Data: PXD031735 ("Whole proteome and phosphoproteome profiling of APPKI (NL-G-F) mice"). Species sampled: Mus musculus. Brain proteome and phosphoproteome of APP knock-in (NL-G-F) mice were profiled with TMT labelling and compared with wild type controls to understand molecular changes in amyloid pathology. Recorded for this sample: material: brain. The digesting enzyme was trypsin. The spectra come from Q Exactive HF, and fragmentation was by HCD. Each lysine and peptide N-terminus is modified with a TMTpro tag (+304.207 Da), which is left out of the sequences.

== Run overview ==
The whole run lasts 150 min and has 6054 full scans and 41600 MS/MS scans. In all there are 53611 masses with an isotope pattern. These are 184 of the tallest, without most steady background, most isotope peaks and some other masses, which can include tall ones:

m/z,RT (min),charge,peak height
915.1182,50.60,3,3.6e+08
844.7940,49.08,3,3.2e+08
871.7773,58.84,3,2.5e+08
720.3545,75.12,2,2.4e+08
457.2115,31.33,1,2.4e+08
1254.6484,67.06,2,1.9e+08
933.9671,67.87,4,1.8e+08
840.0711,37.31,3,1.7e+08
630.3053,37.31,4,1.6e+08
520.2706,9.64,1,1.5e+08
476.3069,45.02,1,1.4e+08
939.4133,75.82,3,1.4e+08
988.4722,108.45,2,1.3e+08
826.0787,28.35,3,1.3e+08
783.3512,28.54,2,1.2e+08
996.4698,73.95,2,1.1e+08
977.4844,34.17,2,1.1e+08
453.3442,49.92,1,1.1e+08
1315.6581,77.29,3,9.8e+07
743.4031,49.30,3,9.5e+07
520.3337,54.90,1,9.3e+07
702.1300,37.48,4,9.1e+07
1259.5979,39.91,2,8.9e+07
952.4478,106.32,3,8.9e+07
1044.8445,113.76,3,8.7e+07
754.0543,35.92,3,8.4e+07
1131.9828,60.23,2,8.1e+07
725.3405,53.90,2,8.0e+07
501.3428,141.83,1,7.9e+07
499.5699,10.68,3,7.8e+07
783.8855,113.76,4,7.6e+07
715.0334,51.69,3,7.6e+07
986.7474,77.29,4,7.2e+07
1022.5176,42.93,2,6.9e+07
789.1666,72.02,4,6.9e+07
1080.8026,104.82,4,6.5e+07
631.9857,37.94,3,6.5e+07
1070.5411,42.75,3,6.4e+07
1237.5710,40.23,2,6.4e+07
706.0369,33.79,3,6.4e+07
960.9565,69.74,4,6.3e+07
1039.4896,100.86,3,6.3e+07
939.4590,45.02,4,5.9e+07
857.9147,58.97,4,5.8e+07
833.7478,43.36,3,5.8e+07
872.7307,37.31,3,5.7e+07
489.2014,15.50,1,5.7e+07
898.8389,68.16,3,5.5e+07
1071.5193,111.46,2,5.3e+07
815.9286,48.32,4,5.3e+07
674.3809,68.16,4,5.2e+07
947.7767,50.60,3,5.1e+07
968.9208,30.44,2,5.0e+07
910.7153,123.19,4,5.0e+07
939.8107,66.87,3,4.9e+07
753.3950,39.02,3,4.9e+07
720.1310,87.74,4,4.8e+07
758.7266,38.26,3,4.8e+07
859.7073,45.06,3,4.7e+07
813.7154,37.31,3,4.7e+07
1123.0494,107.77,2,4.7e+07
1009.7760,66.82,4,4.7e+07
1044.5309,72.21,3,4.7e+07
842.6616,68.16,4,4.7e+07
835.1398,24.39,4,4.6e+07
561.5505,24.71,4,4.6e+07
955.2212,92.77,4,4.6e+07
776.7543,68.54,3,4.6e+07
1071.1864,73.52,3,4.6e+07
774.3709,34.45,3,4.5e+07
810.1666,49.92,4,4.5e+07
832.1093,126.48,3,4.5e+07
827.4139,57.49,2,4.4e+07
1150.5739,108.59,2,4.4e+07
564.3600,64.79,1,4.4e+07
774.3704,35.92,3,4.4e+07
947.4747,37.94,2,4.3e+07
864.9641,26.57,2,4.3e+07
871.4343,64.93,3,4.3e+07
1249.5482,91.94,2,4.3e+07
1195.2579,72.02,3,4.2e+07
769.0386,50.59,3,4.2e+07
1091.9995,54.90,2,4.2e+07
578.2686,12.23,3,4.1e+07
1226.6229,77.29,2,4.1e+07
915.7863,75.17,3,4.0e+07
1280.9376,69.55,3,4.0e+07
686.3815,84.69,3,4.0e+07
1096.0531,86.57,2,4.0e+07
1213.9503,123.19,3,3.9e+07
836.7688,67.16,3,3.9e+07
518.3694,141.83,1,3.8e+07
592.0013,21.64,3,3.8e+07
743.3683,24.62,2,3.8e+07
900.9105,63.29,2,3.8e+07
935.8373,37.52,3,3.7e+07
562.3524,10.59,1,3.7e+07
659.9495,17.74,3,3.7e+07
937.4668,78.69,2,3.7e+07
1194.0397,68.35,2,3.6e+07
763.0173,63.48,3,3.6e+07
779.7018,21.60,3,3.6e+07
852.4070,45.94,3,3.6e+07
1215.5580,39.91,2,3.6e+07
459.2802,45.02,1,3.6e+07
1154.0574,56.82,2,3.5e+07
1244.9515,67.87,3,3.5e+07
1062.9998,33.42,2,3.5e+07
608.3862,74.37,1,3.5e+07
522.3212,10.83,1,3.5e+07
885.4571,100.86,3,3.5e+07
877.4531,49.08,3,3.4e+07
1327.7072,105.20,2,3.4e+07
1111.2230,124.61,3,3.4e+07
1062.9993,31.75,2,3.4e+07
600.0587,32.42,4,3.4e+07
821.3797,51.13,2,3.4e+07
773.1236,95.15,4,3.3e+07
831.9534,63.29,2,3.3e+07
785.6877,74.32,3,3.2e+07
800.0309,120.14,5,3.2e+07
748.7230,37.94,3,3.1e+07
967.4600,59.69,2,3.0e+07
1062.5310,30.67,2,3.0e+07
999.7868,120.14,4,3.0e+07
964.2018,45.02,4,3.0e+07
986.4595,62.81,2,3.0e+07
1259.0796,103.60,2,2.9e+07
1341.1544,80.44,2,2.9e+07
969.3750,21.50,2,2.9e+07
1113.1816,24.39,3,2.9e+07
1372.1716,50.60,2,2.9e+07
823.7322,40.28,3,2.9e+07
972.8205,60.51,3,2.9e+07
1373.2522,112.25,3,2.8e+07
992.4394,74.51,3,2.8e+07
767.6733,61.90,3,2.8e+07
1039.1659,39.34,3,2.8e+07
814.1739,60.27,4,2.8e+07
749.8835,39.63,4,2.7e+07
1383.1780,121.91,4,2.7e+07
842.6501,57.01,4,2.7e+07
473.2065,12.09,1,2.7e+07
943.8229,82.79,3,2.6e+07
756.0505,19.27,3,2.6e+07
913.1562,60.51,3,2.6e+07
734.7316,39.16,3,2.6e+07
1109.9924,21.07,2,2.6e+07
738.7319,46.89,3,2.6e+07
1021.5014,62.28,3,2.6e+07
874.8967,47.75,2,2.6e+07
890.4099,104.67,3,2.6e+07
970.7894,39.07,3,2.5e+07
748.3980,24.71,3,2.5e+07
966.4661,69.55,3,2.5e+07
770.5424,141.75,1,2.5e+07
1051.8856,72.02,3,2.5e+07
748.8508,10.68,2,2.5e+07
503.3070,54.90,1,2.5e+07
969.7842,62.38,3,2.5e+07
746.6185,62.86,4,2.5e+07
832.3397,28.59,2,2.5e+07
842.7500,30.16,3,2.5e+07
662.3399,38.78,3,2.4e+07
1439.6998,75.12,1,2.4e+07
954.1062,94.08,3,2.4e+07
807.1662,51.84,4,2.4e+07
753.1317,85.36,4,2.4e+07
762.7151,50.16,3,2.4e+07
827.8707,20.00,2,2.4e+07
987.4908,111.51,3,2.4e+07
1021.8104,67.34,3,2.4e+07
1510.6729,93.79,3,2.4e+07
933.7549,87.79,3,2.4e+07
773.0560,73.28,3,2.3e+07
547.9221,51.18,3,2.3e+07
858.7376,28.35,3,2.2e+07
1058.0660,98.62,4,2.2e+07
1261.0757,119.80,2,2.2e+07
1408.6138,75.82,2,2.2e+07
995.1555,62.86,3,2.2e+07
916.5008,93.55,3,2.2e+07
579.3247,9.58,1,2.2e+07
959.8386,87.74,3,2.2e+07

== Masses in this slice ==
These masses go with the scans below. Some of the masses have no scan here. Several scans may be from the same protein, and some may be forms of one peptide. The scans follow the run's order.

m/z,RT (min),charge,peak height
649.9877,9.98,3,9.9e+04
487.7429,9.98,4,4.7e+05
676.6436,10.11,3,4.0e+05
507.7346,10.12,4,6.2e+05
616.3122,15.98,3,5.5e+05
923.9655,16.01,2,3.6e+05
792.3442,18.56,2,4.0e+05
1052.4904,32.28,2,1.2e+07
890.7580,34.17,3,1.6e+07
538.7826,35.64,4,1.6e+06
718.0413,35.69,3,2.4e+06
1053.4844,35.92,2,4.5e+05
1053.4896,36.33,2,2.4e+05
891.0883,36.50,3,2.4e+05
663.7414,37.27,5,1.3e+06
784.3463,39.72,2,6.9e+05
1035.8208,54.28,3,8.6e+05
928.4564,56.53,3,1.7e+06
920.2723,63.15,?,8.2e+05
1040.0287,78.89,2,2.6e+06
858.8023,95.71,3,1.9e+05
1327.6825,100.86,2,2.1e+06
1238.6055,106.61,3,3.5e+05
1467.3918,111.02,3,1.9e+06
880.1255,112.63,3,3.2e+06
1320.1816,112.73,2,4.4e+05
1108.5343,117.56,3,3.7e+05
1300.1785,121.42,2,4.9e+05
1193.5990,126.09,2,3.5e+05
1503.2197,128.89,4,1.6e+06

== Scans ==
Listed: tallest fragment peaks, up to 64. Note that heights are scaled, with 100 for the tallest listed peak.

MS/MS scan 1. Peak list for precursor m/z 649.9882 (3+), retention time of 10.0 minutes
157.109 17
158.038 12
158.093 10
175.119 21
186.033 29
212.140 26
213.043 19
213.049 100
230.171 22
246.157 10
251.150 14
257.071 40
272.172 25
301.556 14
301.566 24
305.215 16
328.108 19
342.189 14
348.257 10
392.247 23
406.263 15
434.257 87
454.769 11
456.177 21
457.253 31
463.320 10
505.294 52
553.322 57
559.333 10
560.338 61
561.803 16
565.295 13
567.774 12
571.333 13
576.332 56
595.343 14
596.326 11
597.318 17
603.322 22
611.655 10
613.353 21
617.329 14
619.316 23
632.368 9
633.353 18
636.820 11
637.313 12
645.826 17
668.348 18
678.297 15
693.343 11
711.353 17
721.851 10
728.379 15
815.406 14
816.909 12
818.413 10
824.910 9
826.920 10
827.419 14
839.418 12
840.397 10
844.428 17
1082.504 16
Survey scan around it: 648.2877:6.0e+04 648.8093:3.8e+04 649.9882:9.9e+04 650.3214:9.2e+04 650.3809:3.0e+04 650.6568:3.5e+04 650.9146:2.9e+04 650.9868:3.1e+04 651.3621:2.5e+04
Assignments:
- y1+, 175.119
- y2+, 272.172
- y5+, 613.353
- y6+, 728.379
- y11++, 645.826
- b1+, 392.247
- y1-H2O+, 157.109
- y1-NH3+, 158.093
- y5-NH3+, 596.326
- y6-NH3+, 711.353
- y11-H2O++, 636.820
- y11-NH3++, 637.313
- b3-H3PO4+, 560.338
- b8-H3PO4++, 561.803
- b9-H3PO4++, 619.316
- a2+, 463.320
- precursor-H3PO4+++, 617.329
- internal QGR, 342.189
- internal PHRGDD, 678.297
- tag ion, 305.215
Proposed peptide: SVS[+79.9663]PHRGDDQGRPR
Conf.: fairly high

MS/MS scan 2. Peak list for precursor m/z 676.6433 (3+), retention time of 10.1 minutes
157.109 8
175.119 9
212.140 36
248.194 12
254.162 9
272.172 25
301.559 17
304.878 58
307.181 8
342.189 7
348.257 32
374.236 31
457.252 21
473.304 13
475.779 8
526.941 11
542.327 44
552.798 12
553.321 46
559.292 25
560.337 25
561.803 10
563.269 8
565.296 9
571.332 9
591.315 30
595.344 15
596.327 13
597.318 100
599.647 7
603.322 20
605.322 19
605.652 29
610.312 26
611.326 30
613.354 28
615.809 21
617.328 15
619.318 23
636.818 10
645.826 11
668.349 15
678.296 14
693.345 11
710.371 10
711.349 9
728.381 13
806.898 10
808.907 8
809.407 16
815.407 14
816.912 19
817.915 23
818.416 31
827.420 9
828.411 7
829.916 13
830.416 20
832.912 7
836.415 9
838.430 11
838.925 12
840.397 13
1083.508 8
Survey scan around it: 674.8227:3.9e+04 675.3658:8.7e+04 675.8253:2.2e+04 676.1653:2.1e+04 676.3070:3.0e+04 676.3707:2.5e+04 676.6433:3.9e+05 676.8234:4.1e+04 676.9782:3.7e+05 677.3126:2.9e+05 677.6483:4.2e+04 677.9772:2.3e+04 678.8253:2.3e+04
Against scan 1, the neutral mass is about 79.97 Da heavier. Recurring here: that scan's y1+, y2+, y5+, y6+ and y11++.
Assignments:
- y1+, 175.119
- y2+, 272.172
- y5+, 613.354
- y5++, 307.181
- y6+, 728.381
- y11++, 645.826
- y1-H2O+, 157.109
- y2-H2O+, 254.162
- y5-NH3+, 596.327
- y6-H2O+, 710.371
- y6-NH3+, 711.349
- y11-H2O++, 636.818
- b2-H3PO4+, 473.304
Proposed peptide: S[+79.9663]VS[+79.9663]PHRGDDQGRPR
Conf.: fairly high

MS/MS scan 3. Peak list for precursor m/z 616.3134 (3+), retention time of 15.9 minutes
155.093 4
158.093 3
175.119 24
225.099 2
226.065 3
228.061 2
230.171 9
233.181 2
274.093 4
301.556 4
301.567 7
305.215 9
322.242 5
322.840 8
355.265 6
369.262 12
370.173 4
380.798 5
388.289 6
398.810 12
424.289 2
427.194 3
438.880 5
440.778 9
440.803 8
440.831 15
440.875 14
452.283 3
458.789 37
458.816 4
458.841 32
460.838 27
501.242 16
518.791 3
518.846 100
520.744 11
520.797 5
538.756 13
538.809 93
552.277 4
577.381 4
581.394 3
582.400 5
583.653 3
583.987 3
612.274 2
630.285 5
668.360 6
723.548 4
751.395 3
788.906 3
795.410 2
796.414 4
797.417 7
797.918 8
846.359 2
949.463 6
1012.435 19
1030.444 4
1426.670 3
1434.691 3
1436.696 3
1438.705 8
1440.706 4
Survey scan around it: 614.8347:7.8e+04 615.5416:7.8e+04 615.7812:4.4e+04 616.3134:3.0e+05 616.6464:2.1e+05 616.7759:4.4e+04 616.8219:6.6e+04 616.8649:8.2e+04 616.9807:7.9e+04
Assignments:
- y1+, 175.119
- y5+, 501.242
- y6+, 630.285
- y8+, 846.359
- b1++, 369.262
- y1-NH3+, 158.093
- y3-NH3+, 370.173
- y4-NH3+, 427.194
- y6-H2O+, 612.274
- y10-H3PO4+, 1012.435
- precursor-H3PO4+++, 583.653
- tag ion, 305.215
- precursor-H3PO4+++ iso1, 583.987
Proposed peptide: KPS[+79.9663]SEEGGPDR
Conf.: fairly high
Alternative assignments: KPSS[+79.9663]EEGGPDR - very low
Positional isomers that this scan does not fully resolve.

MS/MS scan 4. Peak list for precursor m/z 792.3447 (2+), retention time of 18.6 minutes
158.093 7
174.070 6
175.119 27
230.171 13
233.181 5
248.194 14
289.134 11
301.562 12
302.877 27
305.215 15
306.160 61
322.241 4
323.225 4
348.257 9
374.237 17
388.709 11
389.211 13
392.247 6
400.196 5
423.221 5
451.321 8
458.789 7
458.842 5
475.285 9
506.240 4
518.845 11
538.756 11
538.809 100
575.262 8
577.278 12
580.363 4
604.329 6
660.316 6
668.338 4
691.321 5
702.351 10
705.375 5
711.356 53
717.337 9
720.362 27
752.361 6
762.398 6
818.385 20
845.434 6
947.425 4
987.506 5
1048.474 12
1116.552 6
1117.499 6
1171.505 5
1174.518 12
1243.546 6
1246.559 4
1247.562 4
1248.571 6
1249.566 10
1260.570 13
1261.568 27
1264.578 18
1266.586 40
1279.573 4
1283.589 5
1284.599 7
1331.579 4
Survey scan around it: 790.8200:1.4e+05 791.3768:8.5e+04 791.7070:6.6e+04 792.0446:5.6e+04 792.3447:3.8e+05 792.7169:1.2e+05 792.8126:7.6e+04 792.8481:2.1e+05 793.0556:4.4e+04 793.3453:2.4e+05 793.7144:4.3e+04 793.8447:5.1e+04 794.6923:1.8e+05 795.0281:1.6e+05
Assignments:
- y1+, 175.119
- y2+, 306.160
- y4+, 506.240
- y5+, 577.278
- b1+, 392.247
- y1-NH3+, 158.093
- y2-NH3+, 289.134
- y6-CH4SO+, 660.316
- y7-CH4SO+, 717.337
- y8-CH4SO+, 818.385
- y9-CH4SO+, 947.425
- b2-H3PO4+, 475.285
- b3-H3PO4+, 604.329
- b4-H3PO4+, 705.375
- b5-H3PO4+, 762.398
- tag ion, 305.215
Proposed peptide: ST[+79.9663]ETGM[+15.9949]AAEMR
Conf.: low
Alternative assignments: S[+79.9663]TETGM[+15.9949]AAEMR - very low; STET[+79.9663]GM[+15.9949]AAEMR - very low
Positional isomers that this scan does not fully resolve.

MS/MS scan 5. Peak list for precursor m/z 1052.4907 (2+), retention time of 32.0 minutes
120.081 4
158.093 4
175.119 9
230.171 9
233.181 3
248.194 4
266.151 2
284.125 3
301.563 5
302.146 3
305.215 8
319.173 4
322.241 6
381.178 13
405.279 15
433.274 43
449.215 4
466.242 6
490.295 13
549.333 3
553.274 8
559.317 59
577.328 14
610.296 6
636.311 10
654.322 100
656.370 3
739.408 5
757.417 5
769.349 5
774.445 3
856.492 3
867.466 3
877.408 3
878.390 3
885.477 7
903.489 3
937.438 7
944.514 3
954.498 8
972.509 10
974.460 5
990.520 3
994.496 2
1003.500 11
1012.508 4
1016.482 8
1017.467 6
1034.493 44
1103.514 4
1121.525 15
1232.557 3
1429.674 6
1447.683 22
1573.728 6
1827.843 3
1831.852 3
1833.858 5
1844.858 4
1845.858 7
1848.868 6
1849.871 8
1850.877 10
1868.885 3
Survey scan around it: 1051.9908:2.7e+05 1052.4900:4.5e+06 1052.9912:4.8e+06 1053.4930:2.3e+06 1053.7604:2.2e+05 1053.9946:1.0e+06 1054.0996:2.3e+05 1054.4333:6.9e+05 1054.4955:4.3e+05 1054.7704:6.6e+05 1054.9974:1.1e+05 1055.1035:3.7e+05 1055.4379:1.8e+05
Assignments:
- y1+, 175.119
- y3+, 319.173
- y4+, 466.242
- y5+, 553.274
- y6+, 654.322
- y7+, 769.349
- y9+, 937.438
- y10+, 1034.493
- y11+, 1121.525
- y14+, 1447.683
- b1+, 433.274
- b2+, 490.295
- y1-NH3+, 158.093
- y3-NH3+, 302.146
- y4-NH3+, 449.215
- y6-H2O+, 636.311
- y10-H2O+, 1016.482
- y10-NH3+, 1017.467
- y11-H2O+, 1103.514
- y12-NH3+, 1232.557
- y14-H2O+, 1429.674
- y16-H3PO4+, 1573.728
- b3-H3PO4+, 559.317
- b4-H3PO4+, 656.370
- b5-H3PO4+, 757.417
- b6-H3PO4+, 885.477
- b7-H3PO4+, 972.509
- a1+, 405.279
- precursor-H3PO4++, 1003.500
- internal PPA, 266.151
- internal PAD, 284.125
- internal PPAD, 381.178
- imm. F, 120.081
- tag ion, 305.215
Proposed peptide: QGS[+79.9663]PTQSPPADTSFGSR
Conf.: fairly high

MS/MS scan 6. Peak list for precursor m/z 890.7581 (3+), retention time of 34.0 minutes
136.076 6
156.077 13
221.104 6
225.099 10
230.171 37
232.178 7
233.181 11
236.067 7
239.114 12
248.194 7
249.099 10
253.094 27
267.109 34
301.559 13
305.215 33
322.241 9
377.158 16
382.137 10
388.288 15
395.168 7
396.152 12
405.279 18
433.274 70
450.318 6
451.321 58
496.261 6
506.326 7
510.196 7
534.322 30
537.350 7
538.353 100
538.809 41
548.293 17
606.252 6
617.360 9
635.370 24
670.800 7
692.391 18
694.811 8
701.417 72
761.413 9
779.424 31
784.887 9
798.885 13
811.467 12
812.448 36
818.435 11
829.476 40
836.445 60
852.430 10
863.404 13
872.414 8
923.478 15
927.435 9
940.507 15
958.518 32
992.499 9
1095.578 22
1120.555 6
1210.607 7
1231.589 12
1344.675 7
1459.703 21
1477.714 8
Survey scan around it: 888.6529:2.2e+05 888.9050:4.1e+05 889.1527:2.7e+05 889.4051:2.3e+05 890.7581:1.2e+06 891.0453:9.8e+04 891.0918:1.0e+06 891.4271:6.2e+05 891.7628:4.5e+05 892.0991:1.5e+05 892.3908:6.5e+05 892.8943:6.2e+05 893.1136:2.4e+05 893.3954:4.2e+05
Assignments:
- y1+, 451.321
- y2+, 538.353
- y3+, 701.417
- y4+, 829.476
- y5+, 958.518
- y6+, 1095.578
- y6++, 548.293
- y7+, 1210.607
- b1+, 433.274
- b2+, 534.322
- b3+, 635.370
- b4+, 692.391
- b5+, 779.424
- b6+, 836.445
- b7+, 923.478
- y4-H2O+, 811.467
- y4-NH3+, 812.448
- y5-H2O+, 940.507
- b3-H2O+, 617.360
- b5-H2O+, 761.413
- b6-H2O+, 818.435
- b8-H3PO4+, 992.499
- b9-H3PO4+, 1120.555
- b12-H3PO4+, 1477.714
- b14-H3PO4++, 872.414
- a1+, 405.279
- a2+, 506.326
- internal DH-CO, 225.099
- internal HE-CO, 239.114
- internal HE-H2O, 249.099
- internal DH, 253.094
- internal HE, 267.109
- internal HEQ-H2O, 377.158
- internal DHE, 382.137
- internal HEQ, 395.168
- internal DHEQ, 510.196
- imm. Y, 136.076
- tag ion, 305.215
Proposed peptide: QTTGSGSS[+79.9663]QELDHEQYSK
Conf.: fairly high

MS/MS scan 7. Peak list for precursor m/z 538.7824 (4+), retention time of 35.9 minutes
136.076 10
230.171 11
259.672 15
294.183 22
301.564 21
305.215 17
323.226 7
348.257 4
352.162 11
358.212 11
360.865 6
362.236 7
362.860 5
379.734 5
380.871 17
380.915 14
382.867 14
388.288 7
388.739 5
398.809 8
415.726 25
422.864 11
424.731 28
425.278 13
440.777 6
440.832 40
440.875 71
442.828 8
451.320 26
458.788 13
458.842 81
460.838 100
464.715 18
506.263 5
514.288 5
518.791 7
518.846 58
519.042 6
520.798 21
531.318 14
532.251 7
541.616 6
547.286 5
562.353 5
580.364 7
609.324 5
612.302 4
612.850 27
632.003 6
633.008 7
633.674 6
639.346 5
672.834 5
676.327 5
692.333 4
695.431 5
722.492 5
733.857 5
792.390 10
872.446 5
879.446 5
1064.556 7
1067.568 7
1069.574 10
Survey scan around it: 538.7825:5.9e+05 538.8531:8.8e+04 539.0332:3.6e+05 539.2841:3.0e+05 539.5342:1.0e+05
Assignments:
- y1+, 451.320
- y2+, 580.364
- y4++, 425.278
- y6++, 531.318
- y7++, 612.850
- b1+, 362.236
- b2++, 259.672
- b5++, 464.715
- y2-H2O+, 562.353
- b3-H3PO4++, 294.183
- b4-H3PO4++, 358.212
- b5-H3PO4++, 415.726
- precursor-H3PO4++++, 514.288
- internal YPDR, 532.251
- imm. Y, 136.076
- tag ion, 305.215
Proposed peptide: GRS[+79.9663]QDYPDRLEK
Conf.: high

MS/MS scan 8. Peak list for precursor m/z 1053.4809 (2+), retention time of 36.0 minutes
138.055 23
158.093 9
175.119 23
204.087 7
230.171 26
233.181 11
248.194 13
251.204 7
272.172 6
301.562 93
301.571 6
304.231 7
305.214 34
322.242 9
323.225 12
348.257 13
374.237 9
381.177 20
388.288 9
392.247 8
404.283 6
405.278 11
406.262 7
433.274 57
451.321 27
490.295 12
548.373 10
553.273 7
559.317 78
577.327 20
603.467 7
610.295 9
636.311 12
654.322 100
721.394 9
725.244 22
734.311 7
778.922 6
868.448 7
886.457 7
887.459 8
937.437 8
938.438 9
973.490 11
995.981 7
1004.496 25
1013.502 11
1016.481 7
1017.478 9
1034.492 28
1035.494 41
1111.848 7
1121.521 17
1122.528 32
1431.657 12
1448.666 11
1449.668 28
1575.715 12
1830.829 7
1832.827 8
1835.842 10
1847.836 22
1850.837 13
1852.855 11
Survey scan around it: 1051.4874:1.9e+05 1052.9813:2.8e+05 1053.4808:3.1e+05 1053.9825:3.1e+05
Assignments:
- y1+, 175.119
- y5+, 553.273
- y6+, 654.322
- y9+, 937.437
- y10+, 1034.492
- y11+, 1121.521
- b1+, 433.274
- b2+, 490.295
- b3+, 577.327
- y1-NH3+, 158.093
- y6-H2O+, 636.311
- y10-H2O+, 1016.481
- b3-H2O+, 559.317
- b6-H3PO4+, 886.457
- b7-H3PO4+, 973.490
- a1+, 405.278
- internal PPAD, 381.177
- tag ion, 305.214
- b6-H3PO4+ iso1, 887.459
- y9+ iso1, 938.438
- y10-H2O+ iso1, 1017.478
- y10+ iso1, 1035.494
- y11+ iso1, 1122.528
Proposed peptide: QGSPT[+79.9663]Q[+0.9840]SPPADTSFGSR at M+1
Conf.: fairly high

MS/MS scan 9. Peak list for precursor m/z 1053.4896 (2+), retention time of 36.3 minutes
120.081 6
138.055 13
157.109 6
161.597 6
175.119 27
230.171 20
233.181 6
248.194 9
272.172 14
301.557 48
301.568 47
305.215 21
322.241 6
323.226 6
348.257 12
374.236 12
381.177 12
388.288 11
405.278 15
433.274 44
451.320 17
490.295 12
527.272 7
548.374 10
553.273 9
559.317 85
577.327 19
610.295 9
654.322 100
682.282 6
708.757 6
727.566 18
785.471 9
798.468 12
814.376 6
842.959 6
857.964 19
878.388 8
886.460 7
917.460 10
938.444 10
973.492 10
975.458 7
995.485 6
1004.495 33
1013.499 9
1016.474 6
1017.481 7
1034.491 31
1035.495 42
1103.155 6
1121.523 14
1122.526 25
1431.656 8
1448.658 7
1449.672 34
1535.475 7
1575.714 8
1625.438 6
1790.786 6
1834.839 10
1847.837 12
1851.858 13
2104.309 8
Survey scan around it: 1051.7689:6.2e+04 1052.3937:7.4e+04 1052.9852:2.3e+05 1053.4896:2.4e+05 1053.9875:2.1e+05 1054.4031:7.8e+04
Assignments:
- y1+, 175.119
- y5+, 553.273
- y6+, 654.322
- y10+, 1034.491
- y11+, 1121.523
- b1+, 433.274
- b2+, 490.295
- b3+, 577.327
- y1-H2O+, 157.109
- y10-H2O+, 1016.474
- b3-H2O+, 559.317
- b6-H3PO4+, 886.460
- b7-H3PO4+, 973.492
- a1+, 405.278
- internal PPAD, 381.177
- imm. F, 120.081
- tag ion, 305.215
- y10-H2O+ iso1, 1017.481
- y10+ iso1, 1035.495
- y11+ iso1, 1122.526
Proposed peptide: QGSPT[+79.9663]Q[+0.9840]SPPADTSFGSR at M+1
Conf.: low
Alternative assignments: QGSPTQS[+79.9663]PPADTSFGSR at M+2 - very low; QGSPT[+79.9663]QSPPADTSFGSR at M+2 - very low; QGS[+79.9663]PTQSPPADTSFGSR at M+2 - very low

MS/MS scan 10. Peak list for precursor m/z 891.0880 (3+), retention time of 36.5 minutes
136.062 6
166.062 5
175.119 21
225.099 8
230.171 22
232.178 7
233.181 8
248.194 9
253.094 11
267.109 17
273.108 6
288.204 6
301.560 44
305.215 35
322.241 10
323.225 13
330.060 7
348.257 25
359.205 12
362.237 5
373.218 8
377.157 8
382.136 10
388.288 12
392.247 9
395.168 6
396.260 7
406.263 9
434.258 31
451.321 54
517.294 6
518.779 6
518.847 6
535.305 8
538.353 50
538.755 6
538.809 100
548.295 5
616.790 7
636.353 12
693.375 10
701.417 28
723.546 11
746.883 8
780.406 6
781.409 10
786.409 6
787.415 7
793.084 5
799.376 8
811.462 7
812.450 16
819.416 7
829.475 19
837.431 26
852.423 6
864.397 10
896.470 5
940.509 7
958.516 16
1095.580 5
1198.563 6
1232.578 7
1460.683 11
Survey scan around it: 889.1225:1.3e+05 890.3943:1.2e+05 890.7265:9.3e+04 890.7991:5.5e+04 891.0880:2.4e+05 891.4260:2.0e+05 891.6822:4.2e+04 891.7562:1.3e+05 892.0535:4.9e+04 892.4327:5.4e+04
Against scan 6, the neutral mass is about 0.99 Da heavier. Recurring here: that scan's y1+, y2+, y3+, y4+, y5+, y6+ and y6++. Shifted by that mass: that scan's b1+ to 434.258.
Assignments:
- y1+, 451.321
- y2+, 538.353
- y3+, 701.417
- y4+, 829.475
- y5+, 958.516
- y6+, 1095.580
- y6++, 548.295
- b1+, 434.258
- y4-H2O+, 811.462
- y4-NH3+, 812.450
- y5-H2O+, 940.509
- b2-H3PO4+, 517.294
- b6-H3PO4+, 819.416
- a1+, 406.263
- internal HEQ-H2O, 377.157
- internal DHE, 382.136
- internal HEQ, 395.168
- tag ion, 305.215
Proposed peptide: Q[+0.9840]T[+79.9663]TGSGSSQELDHEQYSK
Conf.: fairly high

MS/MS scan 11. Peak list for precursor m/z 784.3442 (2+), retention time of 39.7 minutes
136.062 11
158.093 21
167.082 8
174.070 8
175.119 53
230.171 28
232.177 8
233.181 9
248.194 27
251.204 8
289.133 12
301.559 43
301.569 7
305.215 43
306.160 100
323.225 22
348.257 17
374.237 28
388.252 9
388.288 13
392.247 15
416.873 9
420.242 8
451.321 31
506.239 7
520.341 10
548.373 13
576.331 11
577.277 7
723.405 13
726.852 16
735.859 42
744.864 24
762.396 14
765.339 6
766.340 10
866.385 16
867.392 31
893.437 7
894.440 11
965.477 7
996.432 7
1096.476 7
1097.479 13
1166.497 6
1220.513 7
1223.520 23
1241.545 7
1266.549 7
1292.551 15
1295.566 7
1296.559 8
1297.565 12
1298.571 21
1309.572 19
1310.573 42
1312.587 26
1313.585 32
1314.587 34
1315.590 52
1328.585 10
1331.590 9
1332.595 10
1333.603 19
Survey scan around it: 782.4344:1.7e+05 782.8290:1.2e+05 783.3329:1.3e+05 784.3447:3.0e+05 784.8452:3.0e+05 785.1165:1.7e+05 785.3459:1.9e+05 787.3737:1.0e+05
Assignments:
- y1+, 175.119
- y2+, 306.160
- y4+, 506.239
- y5+, 577.277
- y7+, 765.339
- y8+, 866.385
- y10+, 1096.476
- y1-NH3+, 158.093
- y2-NH3+, 289.133
- b5-H3PO4+, 762.396
- b6-H3PO4+, 893.437
- tag ion, 305.215
Proposed peptide: S[+79.9663]TETGMAAEMR
Conf.: medium
Alternative assignments: ST[+79.9663]ETGMAAEMR - very low
Positional isomers that this scan does not fully resolve.

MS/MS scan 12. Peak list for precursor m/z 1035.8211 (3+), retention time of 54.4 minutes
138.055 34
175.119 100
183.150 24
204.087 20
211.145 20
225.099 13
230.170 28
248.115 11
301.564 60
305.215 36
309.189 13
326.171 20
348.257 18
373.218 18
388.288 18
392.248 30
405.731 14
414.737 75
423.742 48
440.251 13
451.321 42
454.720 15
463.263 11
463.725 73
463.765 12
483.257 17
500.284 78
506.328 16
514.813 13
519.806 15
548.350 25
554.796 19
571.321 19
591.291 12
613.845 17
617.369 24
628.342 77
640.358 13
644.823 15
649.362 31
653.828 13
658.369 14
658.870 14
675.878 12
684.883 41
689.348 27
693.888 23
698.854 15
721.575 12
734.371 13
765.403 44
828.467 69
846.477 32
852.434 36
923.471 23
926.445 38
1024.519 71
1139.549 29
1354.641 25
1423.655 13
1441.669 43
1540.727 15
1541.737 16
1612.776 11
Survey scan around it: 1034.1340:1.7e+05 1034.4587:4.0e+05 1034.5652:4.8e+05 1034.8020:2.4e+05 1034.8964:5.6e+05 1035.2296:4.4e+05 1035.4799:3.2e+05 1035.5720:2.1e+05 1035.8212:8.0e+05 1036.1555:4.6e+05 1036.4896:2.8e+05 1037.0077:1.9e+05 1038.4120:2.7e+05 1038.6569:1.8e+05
Assignments:
- y1+, 175.119
- y4+, 500.284
- y5+, 571.321
- y6+, 628.342
- y7+, 765.403
- y8+, 852.434
- y9+, 923.471
- y10+, 1024.519
- y11+, 1139.549
- y13+, 1354.641
- b1+, 392.248
- b2+, 548.350
- y4-NH3+, 483.257
- y14-H3PO4+, 1423.655
- b3-H3PO4+, 617.369
- b3-H3PO4++, 309.189
- b4-H3PO4++, 373.218
- b5-H3PO4+, 846.477
- b5-H2O+, 926.445
- b5-H3PO4++, 423.742
- b5-H2O++, 463.725
- b10-H3PO4++, 658.369
- b11-H3PO4++, 693.888
- internal PL-CO, 183.150
- internal PL, 211.145
- internal SH, 225.099
- internal PLD, 326.171
- internal QTPL, 440.251
- tag ion, 305.215
- b10-H3PO4++ iso1, 658.870
Proposed peptide: SRS[+79.9663]QTPLSTAAVS[+79.9663]SQDTASHGAPLDR at M+1
Conf.: medium
Alternative assignments: SRS[+79.9663]QTPLSTAAVSS[+79.9663]QDTASHGAPLDR at M+1 - very low; SRS[+79.9663]QT[+79.9663]PLSTAAVSSQDTASHGAPLDR at M+1 - very low
Positional isomers that this scan does not fully resolve.

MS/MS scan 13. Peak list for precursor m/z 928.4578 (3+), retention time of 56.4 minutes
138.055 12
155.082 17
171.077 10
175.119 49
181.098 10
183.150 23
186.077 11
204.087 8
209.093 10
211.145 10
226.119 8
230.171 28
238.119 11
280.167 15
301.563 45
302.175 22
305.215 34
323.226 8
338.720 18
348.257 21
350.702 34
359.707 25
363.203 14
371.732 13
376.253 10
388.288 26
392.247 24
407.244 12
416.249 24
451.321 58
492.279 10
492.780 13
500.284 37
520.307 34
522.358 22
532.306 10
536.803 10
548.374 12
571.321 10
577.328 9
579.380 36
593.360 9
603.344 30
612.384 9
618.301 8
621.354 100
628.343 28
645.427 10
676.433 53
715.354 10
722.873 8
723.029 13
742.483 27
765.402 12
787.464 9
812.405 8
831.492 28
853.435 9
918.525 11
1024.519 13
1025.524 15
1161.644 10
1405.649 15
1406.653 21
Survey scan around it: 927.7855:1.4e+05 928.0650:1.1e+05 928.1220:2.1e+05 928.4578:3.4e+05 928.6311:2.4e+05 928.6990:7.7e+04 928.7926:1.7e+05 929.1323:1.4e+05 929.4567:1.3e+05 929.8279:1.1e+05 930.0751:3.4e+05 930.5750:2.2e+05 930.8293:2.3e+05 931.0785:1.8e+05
Assignments:
- y1+, 175.119
- y4+, 500.284
- y5+, 571.321
- y6+, 628.343
- y7+, 765.402
- y10+, 1024.519
- b1+, 392.247
- b2+, 520.307
- b3+, 621.354
- b5+, 831.492
- b6+, 918.525
- b3-H2O+, 603.344
- a3+, 593.360
- internal GAP, 226.119
- tag ion, 305.215
- y10+ iso1, 1025.524
Proposed peptide: SQTPLST[+79.9663]AAVSSQDTASHGAPLDR at M+2
Conf.: low
Alternative assignments: SQTPLSTAAVS[+79.9663]SQDTASHGAPLDR at M+2 - very low; SQTPLSTAAVSS[+79.9663]QDTASHGAPLDR at M+2 - very low
Positional isomers that this scan does not fully resolve.

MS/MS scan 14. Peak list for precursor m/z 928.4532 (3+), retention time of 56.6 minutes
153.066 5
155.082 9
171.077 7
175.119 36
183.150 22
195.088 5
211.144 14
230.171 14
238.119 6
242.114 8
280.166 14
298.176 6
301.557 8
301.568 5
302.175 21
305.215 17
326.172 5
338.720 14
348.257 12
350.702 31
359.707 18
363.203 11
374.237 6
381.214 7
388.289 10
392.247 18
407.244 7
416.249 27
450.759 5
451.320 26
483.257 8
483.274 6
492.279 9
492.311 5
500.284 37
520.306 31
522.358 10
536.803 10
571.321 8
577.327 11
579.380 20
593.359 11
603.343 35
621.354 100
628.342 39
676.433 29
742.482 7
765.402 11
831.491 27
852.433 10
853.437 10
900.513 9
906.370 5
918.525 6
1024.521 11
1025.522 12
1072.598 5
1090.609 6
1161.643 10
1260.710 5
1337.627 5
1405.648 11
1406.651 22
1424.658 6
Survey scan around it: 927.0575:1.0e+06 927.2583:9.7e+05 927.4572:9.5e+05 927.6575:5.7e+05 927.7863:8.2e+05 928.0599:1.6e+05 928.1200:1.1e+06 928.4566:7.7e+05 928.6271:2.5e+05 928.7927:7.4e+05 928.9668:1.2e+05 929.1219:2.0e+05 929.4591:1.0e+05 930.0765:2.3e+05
Assignments:
- y1+, 175.119
- y4+, 500.284
- y5+, 571.321
- y6+, 628.342
- y7+, 765.402
- y8+, 852.433
- y10+, 1024.521
- b1+, 392.247
- b2+, 520.306
- b3+, 621.354
- b5+, 831.491
- b6+, 918.525
- b8+, 1090.609
- b9+, 1161.643
- b10+, 1260.710
- y4-NH3+, 483.257
- b3-H2O+, 603.343
- b6-H2O+, 900.513
- b8-H2O+, 1072.598
- a2+, 492.311
- a3+, 593.359
- internal PL-CO, 183.150
- internal HG, 195.088
- internal PL, 211.144
- internal PLS-H2O, 280.166
- internal PLS, 298.176
- internal PLD, 326.172
- tag ion, 305.215
- y8+ iso1, 853.437
- y10+ iso1, 1025.522
Proposed peptide: SQTPLSTAAVS[+79.9663]SQDTASHGAPLDR at M+2
Conf.: low
Alternative assignments: SQTPLSTAAVSS[+79.9663]QDTASHGAPLDR at M+2 - low
Positional isomers that this scan does not fully resolve.

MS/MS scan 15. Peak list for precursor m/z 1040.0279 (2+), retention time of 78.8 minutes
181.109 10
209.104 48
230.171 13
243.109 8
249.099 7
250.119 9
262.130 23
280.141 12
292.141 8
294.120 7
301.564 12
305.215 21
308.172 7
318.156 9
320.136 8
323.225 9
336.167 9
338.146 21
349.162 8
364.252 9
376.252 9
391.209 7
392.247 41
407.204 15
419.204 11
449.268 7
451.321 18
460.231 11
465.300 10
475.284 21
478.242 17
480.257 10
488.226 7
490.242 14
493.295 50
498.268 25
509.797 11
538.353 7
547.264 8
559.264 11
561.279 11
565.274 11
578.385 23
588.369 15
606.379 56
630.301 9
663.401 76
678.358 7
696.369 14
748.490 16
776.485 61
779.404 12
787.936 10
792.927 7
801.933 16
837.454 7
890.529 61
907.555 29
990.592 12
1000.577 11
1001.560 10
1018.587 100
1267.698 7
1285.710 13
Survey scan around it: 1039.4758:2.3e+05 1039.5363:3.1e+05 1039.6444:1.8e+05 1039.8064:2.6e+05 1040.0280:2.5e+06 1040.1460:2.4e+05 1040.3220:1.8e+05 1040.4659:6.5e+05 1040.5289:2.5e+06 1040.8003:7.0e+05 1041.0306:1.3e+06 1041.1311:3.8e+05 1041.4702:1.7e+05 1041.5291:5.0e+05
Assignments:
- y1+, 451.321
- y2+, 588.369
- b1+, 392.247
- b2+, 493.295
- b2-H2O+, 475.284
- a1+, 364.252
- a2+, 465.300
- tag ion, 305.215
Proposed peptide: STS[+79.9663]QLSQTESGHK at M+1
Conf.: very low
Alternative assignments: STSQLS[+79.9663]QTESGHK at M+1 - very low; STSQLSQTES[+79.9663]GHK at M+1 - very low
Positional isomers that this scan does not fully resolve.

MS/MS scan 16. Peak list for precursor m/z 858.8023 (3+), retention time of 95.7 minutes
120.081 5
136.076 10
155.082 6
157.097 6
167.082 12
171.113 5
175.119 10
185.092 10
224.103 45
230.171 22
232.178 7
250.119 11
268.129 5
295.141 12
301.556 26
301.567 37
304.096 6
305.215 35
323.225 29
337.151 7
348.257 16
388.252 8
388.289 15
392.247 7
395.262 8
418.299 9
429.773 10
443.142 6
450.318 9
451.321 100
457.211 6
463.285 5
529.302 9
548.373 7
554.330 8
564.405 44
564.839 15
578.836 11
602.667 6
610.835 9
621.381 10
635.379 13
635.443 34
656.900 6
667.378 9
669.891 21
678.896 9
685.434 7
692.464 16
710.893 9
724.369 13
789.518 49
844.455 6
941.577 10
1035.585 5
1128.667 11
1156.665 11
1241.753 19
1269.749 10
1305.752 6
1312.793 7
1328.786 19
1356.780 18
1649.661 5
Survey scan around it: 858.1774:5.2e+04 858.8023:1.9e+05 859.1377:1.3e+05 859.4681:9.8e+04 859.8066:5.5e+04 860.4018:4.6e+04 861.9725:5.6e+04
Assignments:
- y1+, 451.321
- y2+, 564.405
- y3+, 635.443
- y4+, 692.464
- y5+, 789.518
- y5++, 395.262
- b8++, 610.835
- b9++, 667.378
- b10++, 710.893
- y6-H3PO4++, 429.773
- b8-CH4SO+, 1156.665
- b9-CH4SO+, 1269.749
- b10-CH4SO+, 1356.780
- b13-H3PO4++, 844.455
- tag ion, 305.215
Proposed peptide: M[+15.9949]ERPSISVISPTS[+79.9663]PGALK
Conf.: fairly high

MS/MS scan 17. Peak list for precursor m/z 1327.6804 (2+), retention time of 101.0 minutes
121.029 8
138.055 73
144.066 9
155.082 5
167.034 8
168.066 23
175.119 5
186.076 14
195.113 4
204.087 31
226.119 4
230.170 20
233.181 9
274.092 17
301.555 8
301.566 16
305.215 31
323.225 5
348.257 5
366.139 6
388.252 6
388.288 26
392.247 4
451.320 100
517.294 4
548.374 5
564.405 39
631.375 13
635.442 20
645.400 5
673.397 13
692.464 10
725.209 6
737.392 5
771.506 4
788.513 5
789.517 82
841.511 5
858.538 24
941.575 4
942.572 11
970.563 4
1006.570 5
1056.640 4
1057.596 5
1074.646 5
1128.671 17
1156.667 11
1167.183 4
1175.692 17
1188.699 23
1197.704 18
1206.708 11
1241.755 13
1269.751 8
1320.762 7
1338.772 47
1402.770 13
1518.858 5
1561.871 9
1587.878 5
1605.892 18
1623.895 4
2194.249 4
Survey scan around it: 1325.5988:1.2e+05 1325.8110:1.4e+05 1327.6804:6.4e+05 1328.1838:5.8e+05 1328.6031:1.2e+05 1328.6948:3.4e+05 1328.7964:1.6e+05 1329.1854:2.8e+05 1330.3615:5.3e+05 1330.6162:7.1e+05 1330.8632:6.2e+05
Compared with scan 16, this peptide measures about 79.96 Da heavier. Shared peaks include that scan's y1+, y2+, y3+, y4+ and y5+.
Assignments:
- y1+, 451.320
- y2+, 564.405
- y3+, 635.442
- y4+, 692.464
- y5+, 789.517
- b3+, 737.392
- y6-H3PO4+, 858.538
- y8-H3PO4+, 1056.640
- b2-CH4SO+, 517.294
- b3-CH4SO+, 673.397
- b6-CH4SO+, 970.563
- b7-CH4SO+, 1057.596
- b8-CH4SO+, 1156.667
- b9-CH4SO+, 1269.751
- b10-H3PO4+, 1402.770
- internal PGA, 226.119
- tag ion, 305.215
Proposed peptide: M[+15.9949]ERPSISVIS[+79.9663]PTS[+79.9663]PGALK
Conf.: low
Alternative assignments: M[+15.9949]ERPS[+79.9663]ISVISPTS[+79.9663]PGALK - very low; M[+15.9949]ERPSIS[+79.9663]VISPTS[+79.9663]PGALK - very low
Positional isomers that this scan does not fully resolve.

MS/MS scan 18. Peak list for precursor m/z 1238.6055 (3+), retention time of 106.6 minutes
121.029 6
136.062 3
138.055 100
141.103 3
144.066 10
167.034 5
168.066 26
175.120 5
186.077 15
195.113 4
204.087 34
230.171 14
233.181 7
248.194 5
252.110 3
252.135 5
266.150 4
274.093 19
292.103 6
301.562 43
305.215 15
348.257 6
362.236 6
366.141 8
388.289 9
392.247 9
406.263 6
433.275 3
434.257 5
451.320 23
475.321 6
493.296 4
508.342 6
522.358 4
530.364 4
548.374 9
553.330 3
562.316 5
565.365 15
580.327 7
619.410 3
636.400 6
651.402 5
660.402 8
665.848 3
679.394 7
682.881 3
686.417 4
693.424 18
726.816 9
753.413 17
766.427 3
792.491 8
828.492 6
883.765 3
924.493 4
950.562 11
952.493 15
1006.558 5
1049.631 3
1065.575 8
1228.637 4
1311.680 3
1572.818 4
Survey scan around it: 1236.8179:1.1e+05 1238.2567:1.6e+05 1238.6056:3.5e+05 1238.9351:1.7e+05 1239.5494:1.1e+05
Assignments:
- y1+, 451.320
- y2+, 508.342
- y3+, 565.365
- y4+, 636.400
- y5+, 693.424
- y6+, 792.491
- y8+, 950.562
- y9+, 1049.631
- b1+, 392.247
- b2+, 493.296
- b3+, 580.327
- b4+, 679.394
- b5+, 766.427
- b7+, 952.493
- b8+, 1065.575
- b9+, 1228.637
- b3-H2O+, 562.316
- b10-H2O+, 1311.680
- a4+, 651.402
- a7+, 924.493
- tag ion, 305.215
Proposed peptide: STSVSGEIYTLEHNDGSQS[+79.9663]DTAVGTVGAGGK at M+1
Conf.: very low
Alternative assignments: STSVSGEIYTLEHNDGS[+79.9663]QSDTAVGTVGAGGK at M+1 - very low; STSVSGEIYTLEHNDGSQSDT[+79.9663]AVGTVGAGGK at M+1 - very low; STSVSGEIYT[+79.9663]LEHNDGSQSDTAVGTVGAGGK at M+1 - very low
Positional isomers that this scan does not fully resolve.

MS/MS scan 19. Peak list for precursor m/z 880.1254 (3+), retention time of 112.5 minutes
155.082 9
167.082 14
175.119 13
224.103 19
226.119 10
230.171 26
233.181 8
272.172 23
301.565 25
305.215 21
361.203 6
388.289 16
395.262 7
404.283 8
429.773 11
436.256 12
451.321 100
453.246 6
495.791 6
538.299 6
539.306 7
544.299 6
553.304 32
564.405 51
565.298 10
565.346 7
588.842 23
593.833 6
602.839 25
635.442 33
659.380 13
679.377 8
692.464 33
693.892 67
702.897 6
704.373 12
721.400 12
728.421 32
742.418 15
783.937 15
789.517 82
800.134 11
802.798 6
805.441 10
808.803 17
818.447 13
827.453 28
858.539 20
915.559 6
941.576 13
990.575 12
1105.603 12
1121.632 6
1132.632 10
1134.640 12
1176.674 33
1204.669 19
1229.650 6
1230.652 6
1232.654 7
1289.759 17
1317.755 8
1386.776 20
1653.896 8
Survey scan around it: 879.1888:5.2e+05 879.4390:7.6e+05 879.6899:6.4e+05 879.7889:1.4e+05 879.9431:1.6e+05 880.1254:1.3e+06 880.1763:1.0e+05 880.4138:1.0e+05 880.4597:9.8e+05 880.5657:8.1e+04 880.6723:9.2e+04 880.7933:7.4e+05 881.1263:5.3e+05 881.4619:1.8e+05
Against scan 16, the neutral mass is about 63.97 Da heavier. Recurring here: scan 16's y1+, y2+, y3+, y4+, y5+ and y5++.
Assignments:
- y1+, 451.321
- y2+, 564.405
- y3+, 635.442
- y4+, 692.464
- y5+, 789.517
- y5++, 395.262
- b1+, 436.256
- b2+, 565.298
- b3+, 721.400
- b3++, 361.203
- b4+, 818.447
- b5++, 453.246
- b7+, 1105.603
- b7++, 553.304
- b8+, 1204.669
- b8++, 602.839
- b9+, 1317.755
- b9++, 659.380
- y6-H3PO4+, 858.539
- y6-H3PO4++, 429.773
- b3-NH3+, 704.373
- b7-H2O++, 544.299
- b8-H2O++, 593.833
- b10-H3PO4+, 1386.776
- b10-H3PO4++, 693.892
- b11-H3PO4++, 742.418
- a8+, 1176.674
- a9+, 1289.759
- internal PG, 155.082
- internal PGA, 226.119
- tag ion, 305.215
Proposed peptide: MERPSISVIS[+79.9663]PTS[+79.9663]PGALK
Conf.: high

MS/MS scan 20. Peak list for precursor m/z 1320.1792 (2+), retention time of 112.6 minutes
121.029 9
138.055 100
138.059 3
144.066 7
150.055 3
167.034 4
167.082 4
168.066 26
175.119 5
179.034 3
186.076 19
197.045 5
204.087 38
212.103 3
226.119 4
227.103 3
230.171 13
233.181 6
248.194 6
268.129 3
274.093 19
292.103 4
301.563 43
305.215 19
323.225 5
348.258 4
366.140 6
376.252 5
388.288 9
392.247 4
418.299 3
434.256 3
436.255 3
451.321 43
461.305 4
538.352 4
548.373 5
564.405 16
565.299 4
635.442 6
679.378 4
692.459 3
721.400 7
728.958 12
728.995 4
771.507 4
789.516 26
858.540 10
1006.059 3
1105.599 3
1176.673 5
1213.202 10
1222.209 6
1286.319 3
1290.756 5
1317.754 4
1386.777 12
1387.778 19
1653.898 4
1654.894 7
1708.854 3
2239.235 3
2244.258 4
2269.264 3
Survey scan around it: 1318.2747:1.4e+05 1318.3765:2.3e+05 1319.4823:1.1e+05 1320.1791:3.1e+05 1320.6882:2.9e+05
Assignments:
- y1+, 451.321
- y2+, 564.405
- y3+, 635.442
- y4+, 692.459
- y5+, 789.516
- b1+, 436.255
- b2+, 565.299
- b3+, 721.400
- b7+, 1105.599
- b9+, 1317.754
- y6-H3PO4+, 858.540
- b10-H3PO4+, 1386.777
- internal PGA, 226.119
- tag ion, 305.215
- b10-H3PO4+ iso1, 1387.778
Proposed peptide: MERPSISVIS[+79.9663]PTS[+79.9663]PGALK at M+1
Conf.: fairly high
Alternative assignments: MERPSISVISPT[+79.9663]S[+79.9663]PGALK at M+1 - very low
Positional isomers that this scan does not fully resolve.

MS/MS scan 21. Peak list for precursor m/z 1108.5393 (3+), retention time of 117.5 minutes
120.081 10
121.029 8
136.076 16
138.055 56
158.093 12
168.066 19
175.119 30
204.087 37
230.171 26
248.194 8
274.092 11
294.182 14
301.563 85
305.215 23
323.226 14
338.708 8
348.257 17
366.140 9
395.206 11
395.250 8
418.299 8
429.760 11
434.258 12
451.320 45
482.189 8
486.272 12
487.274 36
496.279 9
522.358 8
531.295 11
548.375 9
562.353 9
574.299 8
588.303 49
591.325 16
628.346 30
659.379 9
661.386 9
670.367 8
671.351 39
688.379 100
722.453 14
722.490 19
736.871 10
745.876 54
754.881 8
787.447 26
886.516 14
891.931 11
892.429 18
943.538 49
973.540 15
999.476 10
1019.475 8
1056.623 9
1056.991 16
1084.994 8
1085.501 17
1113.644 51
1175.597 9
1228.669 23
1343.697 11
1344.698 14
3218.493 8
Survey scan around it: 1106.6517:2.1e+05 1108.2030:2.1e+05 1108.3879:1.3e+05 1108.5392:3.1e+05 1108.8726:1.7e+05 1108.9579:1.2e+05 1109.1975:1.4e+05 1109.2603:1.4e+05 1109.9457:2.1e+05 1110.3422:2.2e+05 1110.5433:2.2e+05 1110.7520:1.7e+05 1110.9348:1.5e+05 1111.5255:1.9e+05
Assignments:
- y1+, 175.119
- y3+, 395.206
- y5+, 591.325
- y6+, 688.379
- y7+, 787.447
- y8+, 886.516
- y9+, 943.538
- y10+, 1056.623
- y11+, 1113.644
- y12+, 1228.669
- y13+, 1343.697
- b3++, 338.708
- b4++, 395.250
- y1-NH3+, 158.093
- y5-NH3+, 574.299
- y6-NH3+, 671.351
- b3-NH3+, 659.379
- b5-H3PO4++, 429.760
- b6-H3PO4+, 973.540
- b6-H3PO4++, 487.274
- b8-H3PO4+, 1175.597
- b8-H3PO4++, 588.303
- b11-H3PO4++, 745.876
- b13-H3PO4++, 891.931
- b17-H3PO4++, 1084.994
- internal VPP, 294.182
- imm. Y, 136.076
- tag ion, 305.215
- b13-H3PO4++ iso1, 892.429
- b17-H3PO4++ iso1, 1085.501
- y13+ iso1, 1344.698
Proposed peptide: SQRIS[+79.9663]DSDISDYEVDDGIGVVPPVGYR at M+1
Conf.: high

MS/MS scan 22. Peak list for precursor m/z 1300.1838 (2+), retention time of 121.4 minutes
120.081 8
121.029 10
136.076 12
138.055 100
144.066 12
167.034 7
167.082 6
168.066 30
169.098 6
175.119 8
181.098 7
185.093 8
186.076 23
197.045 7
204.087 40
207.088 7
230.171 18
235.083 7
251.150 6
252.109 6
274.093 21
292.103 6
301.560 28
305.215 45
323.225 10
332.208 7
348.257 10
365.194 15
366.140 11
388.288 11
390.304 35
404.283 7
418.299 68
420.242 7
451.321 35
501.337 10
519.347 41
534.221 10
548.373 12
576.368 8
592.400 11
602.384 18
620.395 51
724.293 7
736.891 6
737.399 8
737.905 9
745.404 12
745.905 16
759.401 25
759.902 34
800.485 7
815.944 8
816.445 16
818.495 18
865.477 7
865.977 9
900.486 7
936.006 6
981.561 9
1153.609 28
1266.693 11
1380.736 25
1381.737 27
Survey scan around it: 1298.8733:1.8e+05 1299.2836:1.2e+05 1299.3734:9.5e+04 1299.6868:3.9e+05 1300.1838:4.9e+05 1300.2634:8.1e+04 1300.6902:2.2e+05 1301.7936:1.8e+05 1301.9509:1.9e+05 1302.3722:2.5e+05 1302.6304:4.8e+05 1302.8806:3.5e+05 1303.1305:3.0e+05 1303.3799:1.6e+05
Assignments:
- b1+, 418.299
- b2+, 519.347
- b3+, 620.395
- b5+, 818.495
- b6+, 981.561
- b8+, 1153.609
- b9+, 1266.693
- b10+, 1380.736
- b11++, 759.401
- b12++, 815.944
- b13++, 865.477
- b2-H2O+, 501.337
- b3-H2O+, 602.384
- b5-H2O+, 800.485
- b14-NH3++, 900.486
- b15-NH3++, 936.006
- a1+, 390.304
- a3+, 592.400
- internal LNH, 365.194
- internal PTYGD, 534.221
- imm. Y, 136.076
- tag ion, 305.215
- b11++ iso1, 759.902
- b12++ iso1, 816.445
- b13++ iso1, 865.977
- b10+ iso1, 1381.737
Proposed peptide: LTTPTYGDLNHLVSATM[+15.9949]SGVTT
Conf.: fairly high

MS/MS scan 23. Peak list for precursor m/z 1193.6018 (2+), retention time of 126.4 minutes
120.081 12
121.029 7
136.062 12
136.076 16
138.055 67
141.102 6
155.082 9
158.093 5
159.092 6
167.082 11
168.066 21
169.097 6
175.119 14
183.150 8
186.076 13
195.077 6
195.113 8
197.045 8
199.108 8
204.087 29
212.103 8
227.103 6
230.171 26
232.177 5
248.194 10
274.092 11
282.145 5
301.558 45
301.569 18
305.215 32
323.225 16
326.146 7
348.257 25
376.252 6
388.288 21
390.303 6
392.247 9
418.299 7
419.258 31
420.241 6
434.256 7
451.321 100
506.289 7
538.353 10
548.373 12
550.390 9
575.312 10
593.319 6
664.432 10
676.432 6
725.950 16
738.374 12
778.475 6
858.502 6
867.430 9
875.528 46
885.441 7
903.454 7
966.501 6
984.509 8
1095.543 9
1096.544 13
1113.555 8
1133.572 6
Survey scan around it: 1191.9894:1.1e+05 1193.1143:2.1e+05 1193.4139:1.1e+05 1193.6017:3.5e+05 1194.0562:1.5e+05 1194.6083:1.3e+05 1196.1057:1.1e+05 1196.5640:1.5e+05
Assignments:
- y1+, 451.321
- y2+, 550.390
- y3+, 664.432
- y4+, 778.475
- y5+, 875.528
- b1+, 419.258
- b2+, 506.289
- y5-NH3+, 858.502
- b3-H3PO4+, 575.312
- b4-H3PO4+, 738.374
- b5-H3PO4+, 885.441
- b6-H3PO4+, 984.509
- b7-H3PO4+, 1113.555
- internal PNN, 326.146
- imm. F, 120.081
- imm. Y, 136.076
- imm. W, 159.092
- tag ion, 305.215
Proposed peptide: NSS[+79.9663]YFVEWIPNNVK at M+1
Conf.: medium

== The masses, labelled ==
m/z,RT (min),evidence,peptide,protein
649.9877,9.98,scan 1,SVS[+79.9663]PHRGDDQGRPR,Rims1
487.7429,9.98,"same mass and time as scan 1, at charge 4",SVS[+79.9663]PHRGDDQGRPR,Rims1
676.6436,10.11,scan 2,S[+79.9663]VS[+79.9663]PHRGDDQGRPR,Rims1
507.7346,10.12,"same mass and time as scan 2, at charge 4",S[+79.9663]VS[+79.9663]PHRGDDQGRPR,Rims1
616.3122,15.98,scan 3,KPS[+79.9663]SEEGGPDR (site uncertain),Rims1
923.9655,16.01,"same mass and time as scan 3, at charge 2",KPS[+79.9663]SEEGGPDR (site uncertain),Rims1
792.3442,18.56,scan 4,ST[+79.9663]ETGM[+15.9949]AAEMR (site uncertain),Rims1
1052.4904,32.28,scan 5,QGS[+79.9663]PTQSPPADTSFGSR,Rims1
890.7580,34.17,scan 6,QTTGSGSS[+79.9663]QELDHEQYSK,Rims1
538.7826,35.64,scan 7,GRS[+79.9663]QDYPDRLEK,Rims1
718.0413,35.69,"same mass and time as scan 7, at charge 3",GRS[+79.9663]QDYPDRLEK,Rims1
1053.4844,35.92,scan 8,QGSPT[+79.9663]Q[+0.9840]SPPADTSFGSR at M+1,Rims1
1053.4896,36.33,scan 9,QGSPT[+79.9663]Q[+0.9840]SPPADTSFGSR at M+1 (modification uncertain),Rims1
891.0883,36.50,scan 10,Q[+0.9840]T[+79.9663]TGSGSSQELDHEQYSK,Rims1
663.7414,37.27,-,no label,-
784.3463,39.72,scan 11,S[+79.9663]TETGMAAEMR (site uncertain),Rims1
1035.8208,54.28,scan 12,SRS[+79.9663]QTPLSTAAVS[+79.9663]SQDTASHGAPLDR at M+1 (site uncertain),Rims1
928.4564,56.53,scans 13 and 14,SQTPLSTAAVS[+79.9663]SQDTASHGAPLDR at M+2 (site uncertain),Rims1
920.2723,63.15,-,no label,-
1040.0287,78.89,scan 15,STS[+79.9663]QLSQTESGHK at M+1 (only a guess),"Rims1, if the peptide is right"
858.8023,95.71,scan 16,M[+15.9949]ERPSISVISPTS[+79.9663]PGALK,Rims1
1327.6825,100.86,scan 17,M[+15.9949]ERPSISVIS[+79.9663]PTS[+79.9663]PGALK (site uncertain),Rims1
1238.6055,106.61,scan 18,STSVSGEIYTLEHNDGSQS[+79.9663]DTAVGTVGAGGK at M+1 (site uncertain),Rims1
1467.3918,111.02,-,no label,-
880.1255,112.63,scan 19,MERPSISVIS[+79.9663]PTS[+79.9663]PGALK,Rims1
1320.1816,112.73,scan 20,MERPSISVIS[+79.9663]PTS[+79.9663]PGALK at M+1 (site uncertain),Rims1
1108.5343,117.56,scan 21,SQRIS[+79.9663]DSDISDYEVDDGIGVVPPVGYR at M+1,Rims1
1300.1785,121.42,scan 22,LTTPTYGDLNHLVSATM[+15.9949]SGVTT,Tubb4b (or a close relative)
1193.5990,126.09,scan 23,NSS[+79.9663]YFVEWIPNNVK at M+1 (uncertain),"Tubb4b (or a close relative), if the peptide is right"
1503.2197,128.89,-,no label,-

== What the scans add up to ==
- Scans 1, 2, 3, 4, 5, 6, 7, 8, 9, 10, 11, 12, 13, 14, 16, 17, 18, 19, 20 and 21: 11 peptides of Regulating synaptic membrane exocytosis protein 1 (Rims1, Q99NE5). These scans cover residues 93-103, 239-264, 344-355, 554-571, 736-762, 788-801, 1021-1037, 1075-1092, 1169-1199 and 1240-1250 of its 1463 residues. Scan 15 may belong here too.